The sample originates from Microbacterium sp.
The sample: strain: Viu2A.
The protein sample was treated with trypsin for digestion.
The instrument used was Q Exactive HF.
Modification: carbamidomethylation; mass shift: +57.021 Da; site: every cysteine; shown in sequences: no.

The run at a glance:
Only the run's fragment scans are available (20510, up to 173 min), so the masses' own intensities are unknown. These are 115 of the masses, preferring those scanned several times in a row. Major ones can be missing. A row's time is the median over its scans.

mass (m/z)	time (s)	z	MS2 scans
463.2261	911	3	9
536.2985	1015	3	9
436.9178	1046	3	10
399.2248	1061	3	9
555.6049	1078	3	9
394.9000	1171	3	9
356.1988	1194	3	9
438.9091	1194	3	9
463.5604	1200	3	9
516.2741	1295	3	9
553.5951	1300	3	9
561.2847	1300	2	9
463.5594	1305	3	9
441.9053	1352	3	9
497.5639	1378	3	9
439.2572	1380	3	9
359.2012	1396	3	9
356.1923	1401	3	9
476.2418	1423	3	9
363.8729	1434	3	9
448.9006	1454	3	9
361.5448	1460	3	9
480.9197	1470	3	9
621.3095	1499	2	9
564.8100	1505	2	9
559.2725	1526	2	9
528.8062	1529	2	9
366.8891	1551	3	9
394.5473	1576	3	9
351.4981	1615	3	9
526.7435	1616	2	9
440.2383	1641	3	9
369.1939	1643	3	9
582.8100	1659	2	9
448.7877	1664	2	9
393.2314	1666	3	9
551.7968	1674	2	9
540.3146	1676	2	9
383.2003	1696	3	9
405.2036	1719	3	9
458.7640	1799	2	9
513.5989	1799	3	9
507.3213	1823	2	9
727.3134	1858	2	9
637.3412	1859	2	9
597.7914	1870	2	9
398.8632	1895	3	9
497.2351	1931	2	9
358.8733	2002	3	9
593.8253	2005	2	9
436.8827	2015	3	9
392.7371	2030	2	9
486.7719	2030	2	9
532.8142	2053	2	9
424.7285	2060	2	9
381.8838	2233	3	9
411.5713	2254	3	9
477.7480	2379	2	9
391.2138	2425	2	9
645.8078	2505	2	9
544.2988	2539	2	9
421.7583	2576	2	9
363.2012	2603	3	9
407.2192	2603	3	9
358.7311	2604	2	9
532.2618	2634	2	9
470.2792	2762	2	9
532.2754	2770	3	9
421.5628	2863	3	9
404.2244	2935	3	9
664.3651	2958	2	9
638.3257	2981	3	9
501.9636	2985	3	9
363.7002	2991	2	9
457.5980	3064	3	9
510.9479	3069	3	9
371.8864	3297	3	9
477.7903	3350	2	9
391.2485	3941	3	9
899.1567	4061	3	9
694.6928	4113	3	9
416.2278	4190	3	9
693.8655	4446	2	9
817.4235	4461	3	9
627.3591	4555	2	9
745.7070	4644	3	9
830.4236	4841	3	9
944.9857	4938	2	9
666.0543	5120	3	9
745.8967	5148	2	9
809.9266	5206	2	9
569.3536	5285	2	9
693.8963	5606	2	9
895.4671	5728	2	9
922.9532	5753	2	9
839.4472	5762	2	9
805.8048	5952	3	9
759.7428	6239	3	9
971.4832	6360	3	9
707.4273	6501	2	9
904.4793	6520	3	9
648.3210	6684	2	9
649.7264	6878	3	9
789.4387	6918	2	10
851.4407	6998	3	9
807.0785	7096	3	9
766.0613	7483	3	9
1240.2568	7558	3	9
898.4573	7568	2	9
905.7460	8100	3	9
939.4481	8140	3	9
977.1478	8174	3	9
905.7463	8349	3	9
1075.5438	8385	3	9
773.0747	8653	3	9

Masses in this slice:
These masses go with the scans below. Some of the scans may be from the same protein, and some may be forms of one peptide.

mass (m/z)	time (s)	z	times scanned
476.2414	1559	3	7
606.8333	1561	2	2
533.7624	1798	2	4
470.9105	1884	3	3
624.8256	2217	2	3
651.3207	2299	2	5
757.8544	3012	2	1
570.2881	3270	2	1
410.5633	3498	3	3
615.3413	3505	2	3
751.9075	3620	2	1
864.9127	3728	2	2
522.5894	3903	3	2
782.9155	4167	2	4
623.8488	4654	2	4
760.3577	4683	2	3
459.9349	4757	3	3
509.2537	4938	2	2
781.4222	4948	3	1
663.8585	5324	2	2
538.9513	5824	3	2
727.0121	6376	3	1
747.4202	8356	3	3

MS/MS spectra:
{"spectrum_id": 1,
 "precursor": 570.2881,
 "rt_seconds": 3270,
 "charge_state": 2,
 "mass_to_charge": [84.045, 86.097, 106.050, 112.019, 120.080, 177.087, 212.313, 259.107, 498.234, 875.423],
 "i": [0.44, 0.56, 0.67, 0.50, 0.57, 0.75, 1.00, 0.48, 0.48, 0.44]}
ID: RPYAPGEHGR
Confidence in the match: tentative, 60%
Protein: 30S ribosomal protein S4 (rpsD, A0ACD4BAF8, Microbacterium maritypicum), if the peptide is right
Peak assignments:
84.045  imm(E-H2O)
498.234  y4

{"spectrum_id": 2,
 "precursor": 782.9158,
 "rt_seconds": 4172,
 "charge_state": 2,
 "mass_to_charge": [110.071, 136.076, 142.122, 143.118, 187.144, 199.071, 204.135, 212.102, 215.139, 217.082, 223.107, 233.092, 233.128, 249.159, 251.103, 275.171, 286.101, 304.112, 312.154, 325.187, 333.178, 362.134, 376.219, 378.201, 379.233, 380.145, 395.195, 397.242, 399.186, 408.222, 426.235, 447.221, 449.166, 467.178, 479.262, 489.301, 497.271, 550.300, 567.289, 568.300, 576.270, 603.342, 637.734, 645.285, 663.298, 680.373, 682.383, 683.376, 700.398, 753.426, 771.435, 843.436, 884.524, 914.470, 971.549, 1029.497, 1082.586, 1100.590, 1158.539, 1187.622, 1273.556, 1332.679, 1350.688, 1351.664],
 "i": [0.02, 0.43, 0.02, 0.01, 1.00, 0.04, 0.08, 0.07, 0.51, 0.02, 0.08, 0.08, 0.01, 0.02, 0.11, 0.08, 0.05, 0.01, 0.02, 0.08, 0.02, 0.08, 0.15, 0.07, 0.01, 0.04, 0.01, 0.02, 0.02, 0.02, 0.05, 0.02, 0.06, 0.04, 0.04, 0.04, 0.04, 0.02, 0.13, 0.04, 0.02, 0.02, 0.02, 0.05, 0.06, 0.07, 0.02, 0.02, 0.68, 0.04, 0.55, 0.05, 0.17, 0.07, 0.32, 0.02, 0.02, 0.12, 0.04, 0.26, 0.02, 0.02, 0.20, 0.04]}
ID: TIYSESIAPNLTAGK
Confidence in the match: confident, 99%
Protein: Ketol-acid reductoisomerase (ilvC, A0ACD4B1R5, Microbacterium maritypicum)
Peak assignments:
136.076  imm(Y)
187.144  a2
199.071  int(SE-H2O)
204.135  y2
212.102  int(PN)
215.139  b2
217.082  int(SE)
223.107  int(YS-CO)
233.092  int(YS-H2O)
251.103  int(YS)
275.171  y3
286.101  int(SES-H2O)
304.112  int(SES)
325.187  int(PNL)
362.134  int(YSE-H2O)
376.219  y4
378.201  b3
380.145  int(YSE)
426.235  int(PNLT)
447.221  b4-H2O
467.178  int(YSES)
489.301  y5
497.271  int(PNLTA)
576.270  b5-H2O
603.342  y6
663.298  b6-H2O
682.383  y7-H2O
683.376  y7-NH3
700.398  y7
753.426  y8-H2O
771.435  y8
884.524  y9
971.549  y10
1082.586  y11-H2O
1100.590  y11
1187.622  y12
1332.679  y13-H2O
1350.688  y13

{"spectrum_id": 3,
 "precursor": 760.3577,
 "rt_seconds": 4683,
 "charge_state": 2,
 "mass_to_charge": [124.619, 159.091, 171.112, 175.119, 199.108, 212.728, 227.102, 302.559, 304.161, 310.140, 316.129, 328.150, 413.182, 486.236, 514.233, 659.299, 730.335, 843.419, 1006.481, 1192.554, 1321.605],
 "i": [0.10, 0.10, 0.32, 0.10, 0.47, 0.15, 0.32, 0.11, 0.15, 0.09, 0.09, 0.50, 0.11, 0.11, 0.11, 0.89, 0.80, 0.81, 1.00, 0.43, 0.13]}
ID: TPEWYLAPEEER
Confidence in the match: confident, 99%
Protein: Coproheme decarboxylase (chdC, A0AAJ5VAJ6, Microbacterium maritypicum)
Peak assignments:
159.091  imm(W)
171.112  a2
175.119  y1
199.108  b2
227.102  int(PE)
304.161  y2
310.140  b3-H2O
316.129  int(EW)
328.150  b3
413.182  int(PEW)
486.236  a4
514.233  b4
659.299  y5
730.335  y6
843.419  y7
1006.481  y8
1192.554  y9
1321.605  y10

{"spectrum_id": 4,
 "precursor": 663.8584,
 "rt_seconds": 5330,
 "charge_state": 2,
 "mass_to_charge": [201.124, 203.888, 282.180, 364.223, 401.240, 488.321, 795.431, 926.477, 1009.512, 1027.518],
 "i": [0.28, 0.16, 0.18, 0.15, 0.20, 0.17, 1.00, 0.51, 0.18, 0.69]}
ID: LSVTMGSYSLLR
Confidence in the match: fairly confident, 90%
Protein: Alanine dehydrogenase (ald, A0AAJ5V9D9, Microbacterium maritypicum)
Peak assignments:
201.124  b2
282.180  b3-H2O
401.240  b4
488.321  y4
795.431  y7
926.477  y8
1009.512  y9-H2O
1027.518  y9

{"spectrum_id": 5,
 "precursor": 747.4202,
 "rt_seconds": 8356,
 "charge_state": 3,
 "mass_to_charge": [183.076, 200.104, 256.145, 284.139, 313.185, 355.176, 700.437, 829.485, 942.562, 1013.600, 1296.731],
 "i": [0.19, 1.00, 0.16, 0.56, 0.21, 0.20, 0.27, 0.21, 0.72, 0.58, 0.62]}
ID: AQLFASGVGLPWALEAQQLLK
Confidence in the match: fairly confident, 90%
Protein: Pyruvate dehydrogenase (Acetyl-transferring), homodimeric type (aceE, A0ACD4BAR4, Microbacterium maritypicum)
Peak assignments:
183.076  b2-NH3
200.104  b2
256.145  int(PW-CO)
284.139  int(PW)
313.185  b3
355.176  int(PWA)
700.437  y6
829.485  y7
942.562  y8
1013.600  y9
1296.731  y11

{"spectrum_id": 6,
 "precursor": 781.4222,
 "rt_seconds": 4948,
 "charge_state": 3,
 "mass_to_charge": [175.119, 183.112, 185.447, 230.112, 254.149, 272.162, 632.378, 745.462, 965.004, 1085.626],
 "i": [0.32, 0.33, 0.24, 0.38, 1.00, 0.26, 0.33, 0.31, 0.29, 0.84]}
ID: LSAAATWLGDRDPGSVLTEVKR
Confidence in the match: fairly confident, 90%
Protein: Uncharacterized protein (MLI01_31970, A0A4Y4BC04, Microbacterium maritypicum)
Peak assignments:
175.119  y1
183.112  b2-H2O
230.112  int(SAA)
254.149  b3-H2O
272.162  b3
632.378  y5
745.462  y6
965.004  y17²⁺
1085.626  y10

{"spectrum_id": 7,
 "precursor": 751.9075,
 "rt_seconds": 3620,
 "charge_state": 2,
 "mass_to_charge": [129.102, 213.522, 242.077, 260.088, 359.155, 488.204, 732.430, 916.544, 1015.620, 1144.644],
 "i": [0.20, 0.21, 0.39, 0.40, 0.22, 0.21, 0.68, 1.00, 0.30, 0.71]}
ID: DSGVEVAIALKEGSK
Confidence in the match: fairly confident, 90%
Protein: Ketol-acid reductoisomerase (ilvC, A0ACD4B1R5, Microbacterium maritypicum)
Peak assignments:
129.102  y1-H2O
242.077  b3-H2O
260.088  b3
359.155  b4
488.204  b5
732.430  y7
916.544  y9
1015.620  y10
1144.644  y11

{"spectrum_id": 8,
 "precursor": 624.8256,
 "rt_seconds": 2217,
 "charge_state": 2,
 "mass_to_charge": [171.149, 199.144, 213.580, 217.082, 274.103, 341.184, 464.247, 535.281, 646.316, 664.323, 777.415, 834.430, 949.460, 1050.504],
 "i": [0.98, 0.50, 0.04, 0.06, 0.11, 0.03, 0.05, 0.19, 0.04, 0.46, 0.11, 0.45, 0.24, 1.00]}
ID: VVTDGIEATTSR
Confidence in the match: confident, 99%
Protein: Dihydroxy-acid dehydratase (ilvD, A0AAD3X7C0, Microbacterium maritypicum)
Peak assignments:
171.149  a2
199.144  b2
217.082  int(TD)
274.103  int(TDG)
464.247  y4
535.281  y5
646.316  y6-H2O
664.323  y6
777.415  y7
834.430  y8
949.460  y9
1050.504  y10

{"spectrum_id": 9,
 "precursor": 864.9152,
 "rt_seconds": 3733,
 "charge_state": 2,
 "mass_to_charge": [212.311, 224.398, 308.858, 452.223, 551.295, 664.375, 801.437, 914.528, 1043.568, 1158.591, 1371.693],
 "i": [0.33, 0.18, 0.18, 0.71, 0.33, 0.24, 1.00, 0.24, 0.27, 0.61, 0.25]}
ID: GGQDGGVDEIHLVYNR
Confidence in the match: confident, 99%
Protein: F0F1 ATP synthase subunit gamma (NMQ05_10725, A0ACD4B256, Microbacterium maritypicum)
Peak assignments:
452.223  y3
551.295  y4
664.375  y5
801.437  y6
914.528  y7
1043.568  y8
1158.591  y9
1371.693  y12

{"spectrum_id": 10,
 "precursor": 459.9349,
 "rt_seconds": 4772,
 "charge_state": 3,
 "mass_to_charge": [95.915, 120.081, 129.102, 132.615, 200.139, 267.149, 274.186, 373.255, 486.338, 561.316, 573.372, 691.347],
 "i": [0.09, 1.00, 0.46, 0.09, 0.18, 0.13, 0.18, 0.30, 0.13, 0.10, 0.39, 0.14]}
ID: FFKIDGPSIVVR
Confidence in the match: fairly confident, 90%
Protein: Pyruvate dehydrogenase (Acetyl-transferring), homodimeric type (aceE, A0ACD4BAR4, Microbacterium maritypicum)
Peak assignments:
120.081  imm(F)
267.149  a2
274.186  y2
373.255  y3
486.338  y4
573.372  y5
691.347  b6-NH3

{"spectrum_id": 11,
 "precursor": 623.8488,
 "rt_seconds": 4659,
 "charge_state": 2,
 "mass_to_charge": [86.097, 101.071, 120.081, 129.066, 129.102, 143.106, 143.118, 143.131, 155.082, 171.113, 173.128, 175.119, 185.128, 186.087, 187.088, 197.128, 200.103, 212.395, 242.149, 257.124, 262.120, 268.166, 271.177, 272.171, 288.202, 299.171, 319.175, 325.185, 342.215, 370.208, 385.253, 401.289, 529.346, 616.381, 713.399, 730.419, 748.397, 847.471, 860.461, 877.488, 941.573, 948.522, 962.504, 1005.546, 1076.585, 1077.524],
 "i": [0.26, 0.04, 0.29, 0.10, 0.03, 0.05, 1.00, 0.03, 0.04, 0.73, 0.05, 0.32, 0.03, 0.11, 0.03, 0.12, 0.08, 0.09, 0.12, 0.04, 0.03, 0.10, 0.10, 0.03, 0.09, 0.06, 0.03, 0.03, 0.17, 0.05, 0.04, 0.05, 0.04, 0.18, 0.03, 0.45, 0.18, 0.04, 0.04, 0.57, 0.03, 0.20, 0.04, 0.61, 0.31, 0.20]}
ID: GLAGAFNSQILR
Confidence in the match: confident, 99%
Protein: F0F1 ATP synthase subunit gamma (NMQ05_10725, A0ACD4B256, Microbacterium maritypicum)
Peak assignments:
86.097  imm(L/I)
101.071  imm(Q)
120.081  imm(F)
129.066  int(AG)
143.118  a2
171.113  b2
175.119  y1
185.128  int(LA)
200.103  int(AGA)
242.149  b3
262.120  int(FN)
271.177  y2-NH3
288.202  y2
299.171  b4
342.215  a5
370.208  b5
401.289  y3
529.346  y4
616.381  y5
713.399  y6-NH3
730.419  y6
860.461  y7-NH3
877.488  y7
948.522  y8
1005.546  y9
1076.585  y10

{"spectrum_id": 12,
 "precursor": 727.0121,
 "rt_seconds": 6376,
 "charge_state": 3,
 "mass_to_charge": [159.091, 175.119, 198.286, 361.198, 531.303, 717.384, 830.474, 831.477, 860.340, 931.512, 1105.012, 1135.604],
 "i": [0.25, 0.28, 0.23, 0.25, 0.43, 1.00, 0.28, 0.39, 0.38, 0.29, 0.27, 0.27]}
ID: SEERDENPSGFTLWAVWR
Confidence in the match: fairly confident, 90%
Protein: Coproheme decarboxylase (chdC, A0AAJ5VAJ6, Microbacterium maritypicum)
Peak assignments:
159.091  imm(W)
175.119  y1
361.198  y2
531.303  y4
717.384  y5
830.474  y6
860.340  b7
931.512  y7
1135.604  y9

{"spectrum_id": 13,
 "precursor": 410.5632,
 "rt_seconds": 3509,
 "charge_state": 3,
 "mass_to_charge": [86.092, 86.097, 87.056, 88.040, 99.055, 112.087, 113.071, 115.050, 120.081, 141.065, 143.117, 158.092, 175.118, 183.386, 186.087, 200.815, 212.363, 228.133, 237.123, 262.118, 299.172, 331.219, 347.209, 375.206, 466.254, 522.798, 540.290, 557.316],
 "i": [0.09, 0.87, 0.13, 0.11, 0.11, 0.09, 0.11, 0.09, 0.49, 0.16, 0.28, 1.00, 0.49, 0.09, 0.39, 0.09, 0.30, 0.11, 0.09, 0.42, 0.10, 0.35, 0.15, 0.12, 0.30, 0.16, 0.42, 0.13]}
ID: NALGGFLPERR
Confidence in the match: confident, 99%
Protein: Pyruvate dehydrogenase (Acetyl-transferring), homodimeric type (aceE, A0ACD4BAR4, Microbacterium maritypicum)
Peak assignments:
86.097  imm(L/I)
87.056  a1
112.087  imm(R-NH3)
115.050  int(GG)
120.081  imm(F)
158.092  a2
175.118  y1
186.087  b2
228.133  int(LGG)
262.118  int(GGF)
299.172  b3
331.219  y2
466.254  y8²⁺
522.798  y9²⁺
540.290  y4-NH3
557.316  y4

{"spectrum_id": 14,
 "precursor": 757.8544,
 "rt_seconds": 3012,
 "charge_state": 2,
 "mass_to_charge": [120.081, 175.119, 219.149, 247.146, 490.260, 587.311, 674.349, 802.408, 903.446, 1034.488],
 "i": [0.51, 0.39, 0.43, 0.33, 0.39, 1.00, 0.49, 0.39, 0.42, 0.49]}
ID: FVSM[Oxidation]MTQSPESVR
Confidence in the match: confident, 98%
Protein: F0F1 ATP synthase subunit gamma (NMQ05_10725, A0ACD4B256, Microbacterium maritypicum)
Peak assignments:
120.081  imm(F)
175.119  y1
219.149  a2
247.146  b2
490.260  y4
587.311  y5
674.349  y6
802.408  y7
903.446  y8
1034.488  y9

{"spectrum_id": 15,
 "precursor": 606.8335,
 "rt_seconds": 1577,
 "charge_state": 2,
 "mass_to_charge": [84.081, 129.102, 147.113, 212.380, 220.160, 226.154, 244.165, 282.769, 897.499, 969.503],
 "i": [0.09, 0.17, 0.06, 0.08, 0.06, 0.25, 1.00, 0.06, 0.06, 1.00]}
ID: VDRAAEDVLPK
Confidence in the match: tentative, 60%
Protein: Uncharacterized protein (NMQ05_17560, A0ACD4B608, Microbacterium maritypicum), if the peptide is right
Peak assignments:
84.081  imm(K-NH3)
129.102  y1-H2O
147.113  y1
226.154  y2-H2O
244.165  y2
969.503  b9

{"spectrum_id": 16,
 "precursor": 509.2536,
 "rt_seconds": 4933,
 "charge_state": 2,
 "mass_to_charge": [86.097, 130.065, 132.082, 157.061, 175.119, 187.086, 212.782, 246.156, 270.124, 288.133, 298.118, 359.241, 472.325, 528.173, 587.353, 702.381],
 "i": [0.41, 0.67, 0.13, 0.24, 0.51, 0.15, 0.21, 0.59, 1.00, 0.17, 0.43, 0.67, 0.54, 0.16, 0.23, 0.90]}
ID: EWDDLLAR
Confidence in the match: confident, 99%
Protein: Pyruvate dehydrogenase (Acetyl-transferring), homodimeric type (aceE, A0ACD4BAR4, Microbacterium maritypicum)
Peak assignments:
86.097  imm(L/I)
175.119  y1
246.156  y2
288.133  a2
298.118  b2-H2O
359.241  y3
472.325  y4
528.173  b4-H2O
587.353  y5
702.381  y6

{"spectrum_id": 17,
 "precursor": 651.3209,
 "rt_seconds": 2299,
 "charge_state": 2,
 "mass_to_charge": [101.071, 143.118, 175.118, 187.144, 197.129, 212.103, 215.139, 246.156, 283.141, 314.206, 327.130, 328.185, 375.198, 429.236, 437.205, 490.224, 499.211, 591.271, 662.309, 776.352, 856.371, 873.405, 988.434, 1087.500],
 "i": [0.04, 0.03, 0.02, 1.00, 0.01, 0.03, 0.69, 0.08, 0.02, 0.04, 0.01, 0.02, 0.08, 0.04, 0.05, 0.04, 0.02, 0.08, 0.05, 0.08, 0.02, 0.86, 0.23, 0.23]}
ID: TLVDPNATDEAR
Confidence in the match: confident, 99%
Protein: Small ribosomal subunit protein uS14 (rpsN, A0A147F112, Microbacterium testaceum)
Peak assignments:
175.118  y1
187.144  a2
197.129  b2-H2O
212.103  int(PN)
215.139  b2
246.156  y2
283.141  int(PNA)
314.206  b3
327.130  int(DPN)
328.185  int(LVD)
375.198  y3
429.236  b4
437.205  y8²⁺
490.224  y4
499.211  int(PNATD)
591.271  y5
662.309  y6
776.352  y7
856.371  y8-NH3
873.405  y8
988.434  y9
1087.500  y10

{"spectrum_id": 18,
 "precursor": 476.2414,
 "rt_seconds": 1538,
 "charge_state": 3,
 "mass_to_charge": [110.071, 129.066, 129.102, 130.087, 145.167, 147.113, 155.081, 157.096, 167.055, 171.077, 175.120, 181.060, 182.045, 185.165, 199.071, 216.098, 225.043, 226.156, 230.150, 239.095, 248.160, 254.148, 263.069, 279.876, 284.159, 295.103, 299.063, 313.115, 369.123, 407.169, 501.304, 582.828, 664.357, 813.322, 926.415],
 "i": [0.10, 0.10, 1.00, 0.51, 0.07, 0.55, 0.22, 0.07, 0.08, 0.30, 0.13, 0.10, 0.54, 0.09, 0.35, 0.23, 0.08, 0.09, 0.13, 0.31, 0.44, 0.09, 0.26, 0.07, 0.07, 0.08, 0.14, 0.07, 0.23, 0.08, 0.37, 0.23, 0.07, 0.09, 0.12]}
ID: DM[Oxidation]AHRGELPGVTK
Confidence in the match: fairly confident, 90%
Protein: Small ribosomal subunit protein uS14 (rpsN, A0A147F112, Microbacterium testaceum)
Peak assignments:
110.071  imm(H)
129.102  y1-H2O
130.087  y1-NH3
147.113  y1
199.071  b2-CH4SO
230.150  y2-H2O
248.160  y2
254.148  int(PGV)
263.069  b2
407.169  b7²⁺
501.304  y5
582.828  y11²⁺
926.415  b8

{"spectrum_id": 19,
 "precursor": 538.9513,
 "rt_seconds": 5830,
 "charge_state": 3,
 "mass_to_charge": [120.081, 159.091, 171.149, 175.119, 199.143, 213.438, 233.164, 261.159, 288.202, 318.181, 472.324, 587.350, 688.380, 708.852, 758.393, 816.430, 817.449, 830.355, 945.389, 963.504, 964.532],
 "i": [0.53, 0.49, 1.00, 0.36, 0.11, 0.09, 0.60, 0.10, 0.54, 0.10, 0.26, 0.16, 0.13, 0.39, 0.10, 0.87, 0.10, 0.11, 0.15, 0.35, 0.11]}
Relative to scan 16, the neutral mass is about 597.34 Da heavier. The peaks in common include scan 16's y1, y4 and y5.
ID: VVWGREWDDLLAR
Confidence in the match: fairly confident, 90%
Protein: Pyruvate dehydrogenase (Acetyl-transferring), homodimeric type (aceE, A0ACD4BAR4, Microbacterium maritypicum)
Peak assignments:
159.091  imm(W)
171.149  a2
175.119  y1
199.143  b2
472.324  y4
587.350  y5
708.852  y11²⁺
758.393  y12²⁺

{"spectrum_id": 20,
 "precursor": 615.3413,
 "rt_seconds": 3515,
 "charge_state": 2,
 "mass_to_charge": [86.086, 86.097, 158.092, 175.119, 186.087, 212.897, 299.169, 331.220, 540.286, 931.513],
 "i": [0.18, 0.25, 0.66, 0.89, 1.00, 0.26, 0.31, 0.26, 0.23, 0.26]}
The same neutral mass as scan 13, in a different charge state and at about the same time. Shared peaks include scan 13's b2, b3, y1 and y2.
ID: NALGGFLPERR
Confidence in the match: fairly confident, 90%
Protein: Pyruvate dehydrogenase (Acetyl-transferring), homodimeric type (aceE, A0ACD4BAR4, Microbacterium maritypicum)
Peak assignments:
86.097  imm(L/I)
158.092  a2
175.119  y1
186.087  b2
299.169  b3
331.220  y2
540.286  y4-NH3
931.513  y8

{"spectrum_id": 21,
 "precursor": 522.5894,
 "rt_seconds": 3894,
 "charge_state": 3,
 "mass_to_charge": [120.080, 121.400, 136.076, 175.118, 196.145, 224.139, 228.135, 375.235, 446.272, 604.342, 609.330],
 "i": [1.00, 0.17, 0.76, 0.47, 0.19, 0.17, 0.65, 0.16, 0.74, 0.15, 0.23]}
ID: VHMAQGADFYASLR
Confidence in the match: fairly confident, 90%
Protein: GTPase Der (der, A0A4Y4BCM1, Microbacterium maritypicum)
Peak assignments:
120.080  imm(F)
136.076  imm(Y)
175.118  y1
375.235  y3
446.272  y4
609.330  y5

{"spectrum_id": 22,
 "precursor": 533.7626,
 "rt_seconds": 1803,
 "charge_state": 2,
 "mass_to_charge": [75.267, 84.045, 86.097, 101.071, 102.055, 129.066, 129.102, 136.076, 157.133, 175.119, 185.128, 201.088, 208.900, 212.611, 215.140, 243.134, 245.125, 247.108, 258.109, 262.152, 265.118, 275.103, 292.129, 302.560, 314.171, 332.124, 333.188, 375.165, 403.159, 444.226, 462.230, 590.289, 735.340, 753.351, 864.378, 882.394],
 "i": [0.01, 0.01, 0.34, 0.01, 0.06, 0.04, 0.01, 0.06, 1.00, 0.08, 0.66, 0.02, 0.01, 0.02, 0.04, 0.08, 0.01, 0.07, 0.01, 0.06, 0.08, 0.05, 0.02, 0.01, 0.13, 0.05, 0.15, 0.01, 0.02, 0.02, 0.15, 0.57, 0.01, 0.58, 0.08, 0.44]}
ID: ALEYGAEASR
Confidence in the match: confident, 99%
Protein: Argininosuccinate synthase (argG, A0ACD4B6H0, Microbacterium maritypicum)
Peak assignments:
84.045  imm(E-H2O)
86.097  imm(L/I)
101.071  int(GA-CO)
102.055  imm(E)
129.066  int(GA)
136.076  imm(Y)
157.133  a2
175.119  y1
185.128  b2
201.088  int(AE)
215.140  int(LE-CO)
243.134  int(LE)
245.125  y2-NH3
258.109  int(GAE)
262.152  y2
292.129  int(YGA)
314.171  b3
333.188  y3
462.230  y4
590.289  y6
735.340  y7-H2O
753.351  y7
864.378  y8-H2O
882.394  y8

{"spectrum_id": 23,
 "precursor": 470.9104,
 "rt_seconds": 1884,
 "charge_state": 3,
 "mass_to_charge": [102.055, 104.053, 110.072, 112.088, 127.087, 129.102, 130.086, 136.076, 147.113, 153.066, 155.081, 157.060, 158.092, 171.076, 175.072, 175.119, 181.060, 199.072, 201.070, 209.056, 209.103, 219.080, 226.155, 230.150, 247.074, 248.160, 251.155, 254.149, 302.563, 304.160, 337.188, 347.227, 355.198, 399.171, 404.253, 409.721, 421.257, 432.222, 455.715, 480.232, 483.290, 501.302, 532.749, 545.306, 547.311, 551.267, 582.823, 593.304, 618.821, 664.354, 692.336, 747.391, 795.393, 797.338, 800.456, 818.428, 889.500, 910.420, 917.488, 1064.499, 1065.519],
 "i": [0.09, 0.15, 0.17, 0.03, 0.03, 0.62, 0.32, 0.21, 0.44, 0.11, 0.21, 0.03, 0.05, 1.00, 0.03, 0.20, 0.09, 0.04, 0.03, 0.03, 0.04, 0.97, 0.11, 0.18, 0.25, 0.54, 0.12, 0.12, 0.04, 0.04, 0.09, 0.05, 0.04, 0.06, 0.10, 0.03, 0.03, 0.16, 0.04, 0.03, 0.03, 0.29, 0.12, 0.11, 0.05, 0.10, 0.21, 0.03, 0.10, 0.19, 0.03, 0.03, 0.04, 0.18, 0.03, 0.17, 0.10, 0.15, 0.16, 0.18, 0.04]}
Compared with scan 18, this peptide measures about 15.99 Da lighter. The peaks in common include that scan's y1, y2, y5 and y11²⁺. Moved by the same mass, divided by the ion's charge: that scan's b2 to 247.074, b7²⁺ to 399.171, b8 to 910.420.
ID: DMAHRGELPGVTK
Confidence in the match: confident, 99%
Protein: Small ribosomal subunit protein uS14 (rpsN, A0A147F112, Microbacterium testaceum)
Peak assignments:
102.055  imm(E)
104.053  imm(M)
110.072  imm(H)
112.088  imm(R-NH3)
127.087  int(PG-CO)
129.102  y1-H2O
130.086  y1-NH3
147.113  y1
155.081  int(PG)
209.103  int(AH)
219.080  a2
230.150  y2-H2O
247.074  b2
248.160  y2
251.155  y5²⁺
254.149  int(PGV)
347.227  y3
355.198  int(PGVT)
399.171  b7²⁺
404.253  y4
455.715  b8²⁺
480.232  int(HRGE)
483.290  y5-H2O
501.302  y5
532.749  b10²⁺
547.311  y10²⁺
582.823  y11²⁺
797.338  b7
800.456  y8
910.420  b8
1064.499  b10

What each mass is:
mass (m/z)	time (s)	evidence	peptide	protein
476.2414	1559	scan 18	DM[Oxidation]AHRGELPGVTK	rpsN
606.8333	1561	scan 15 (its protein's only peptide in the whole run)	VDRAAEDVLPK (uncertain)	Uncharacterized protein (A0ACD4B608), if the peptide is right (rests on one peptide)
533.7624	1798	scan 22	ALEYGAEASR	argG
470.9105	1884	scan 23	DMAHRGELPGVTK	rpsN
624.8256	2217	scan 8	VVTDGIEATTSR	ilvD
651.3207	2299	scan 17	TLVDPNATDEAR	rpsN
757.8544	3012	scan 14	FVSM[Oxidation]MTQSPESVR	F0F1 ATP synthase subunit gamma (A0ACD4B256)
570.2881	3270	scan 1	RPYAPGEHGR (uncertain)	rpsD, if the peptide is right
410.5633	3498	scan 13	NALGGFLPERR	aceE
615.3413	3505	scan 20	NALGGFLPERR	aceE
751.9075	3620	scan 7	DSGVEVAIALKEGSK	ilvC
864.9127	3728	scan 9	GGQDGGVDEIHLVYNR	F0F1 ATP synthase subunit gamma (A0ACD4B256)
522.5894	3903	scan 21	VHMAQGADFYASLR	der
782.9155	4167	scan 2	TIYSESIAPNLTAGK	ilvC
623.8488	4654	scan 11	GLAGAFNSQILR	F0F1 ATP synthase subunit gamma (A0ACD4B256)
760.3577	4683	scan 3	TPEWYLAPEEER	chdC
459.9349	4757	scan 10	FFKIDGPSIVVR	aceE
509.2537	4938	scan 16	EWDDLLAR	aceE
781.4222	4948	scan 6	LSAAATWLGDRDPGSVLTEVKR	Uncharacterized protein (A0A4Y4BC04)
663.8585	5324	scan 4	LSVTMGSYSLLR	ald
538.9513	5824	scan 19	VVWGREWDDLLAR	aceE
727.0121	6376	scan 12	SEERDENPSGFTLWAVWR	chdC
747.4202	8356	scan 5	AQLFASGVGLPWALEAQQLLK	aceE

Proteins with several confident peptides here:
- Scans 2 and 7: 2 peptides of Ketol-acid reductoisomerase (ilvC, A0ACD4B1R5, Microbacterium maritypicum). These scans cover residues 39-53 and 89-103 of its 342 residues.
- Scans 3 and 12: 2 peptides of Coproheme decarboxylase (chdC, A0AAJ5VAJ6, Microbacterium maritypicum). These scans cover residues 3-20 and 133-144 of its 226 residues.
- Scans 5, 10, 13, 16, 19 and 20: 5 peptides of Pyruvate dehydrogenase (Acetyl-transferring), homodimeric type (aceE, A0ACD4BAR4, Microbacterium maritypicum). These scans cover residues 301-313, 469-479, 742-762 and 857-868 of its 908 residues.
- Scans 9, 11 and 14: 3 peptides of F0F1 ATP synthase subunit gamma (NMQ05_10725, A0ACD4B256, Microbacterium maritypicum). These scans cover residues 87-98 and 164-192 of its 298 residues.
- Scans 17, 18 and 23: 2 peptides of Small ribosomal subunit protein uS14 (rpsN, A0A147F112, Microbacterium testaceum). These scans cover residues 30-41 and 86-98 of its 101 residues.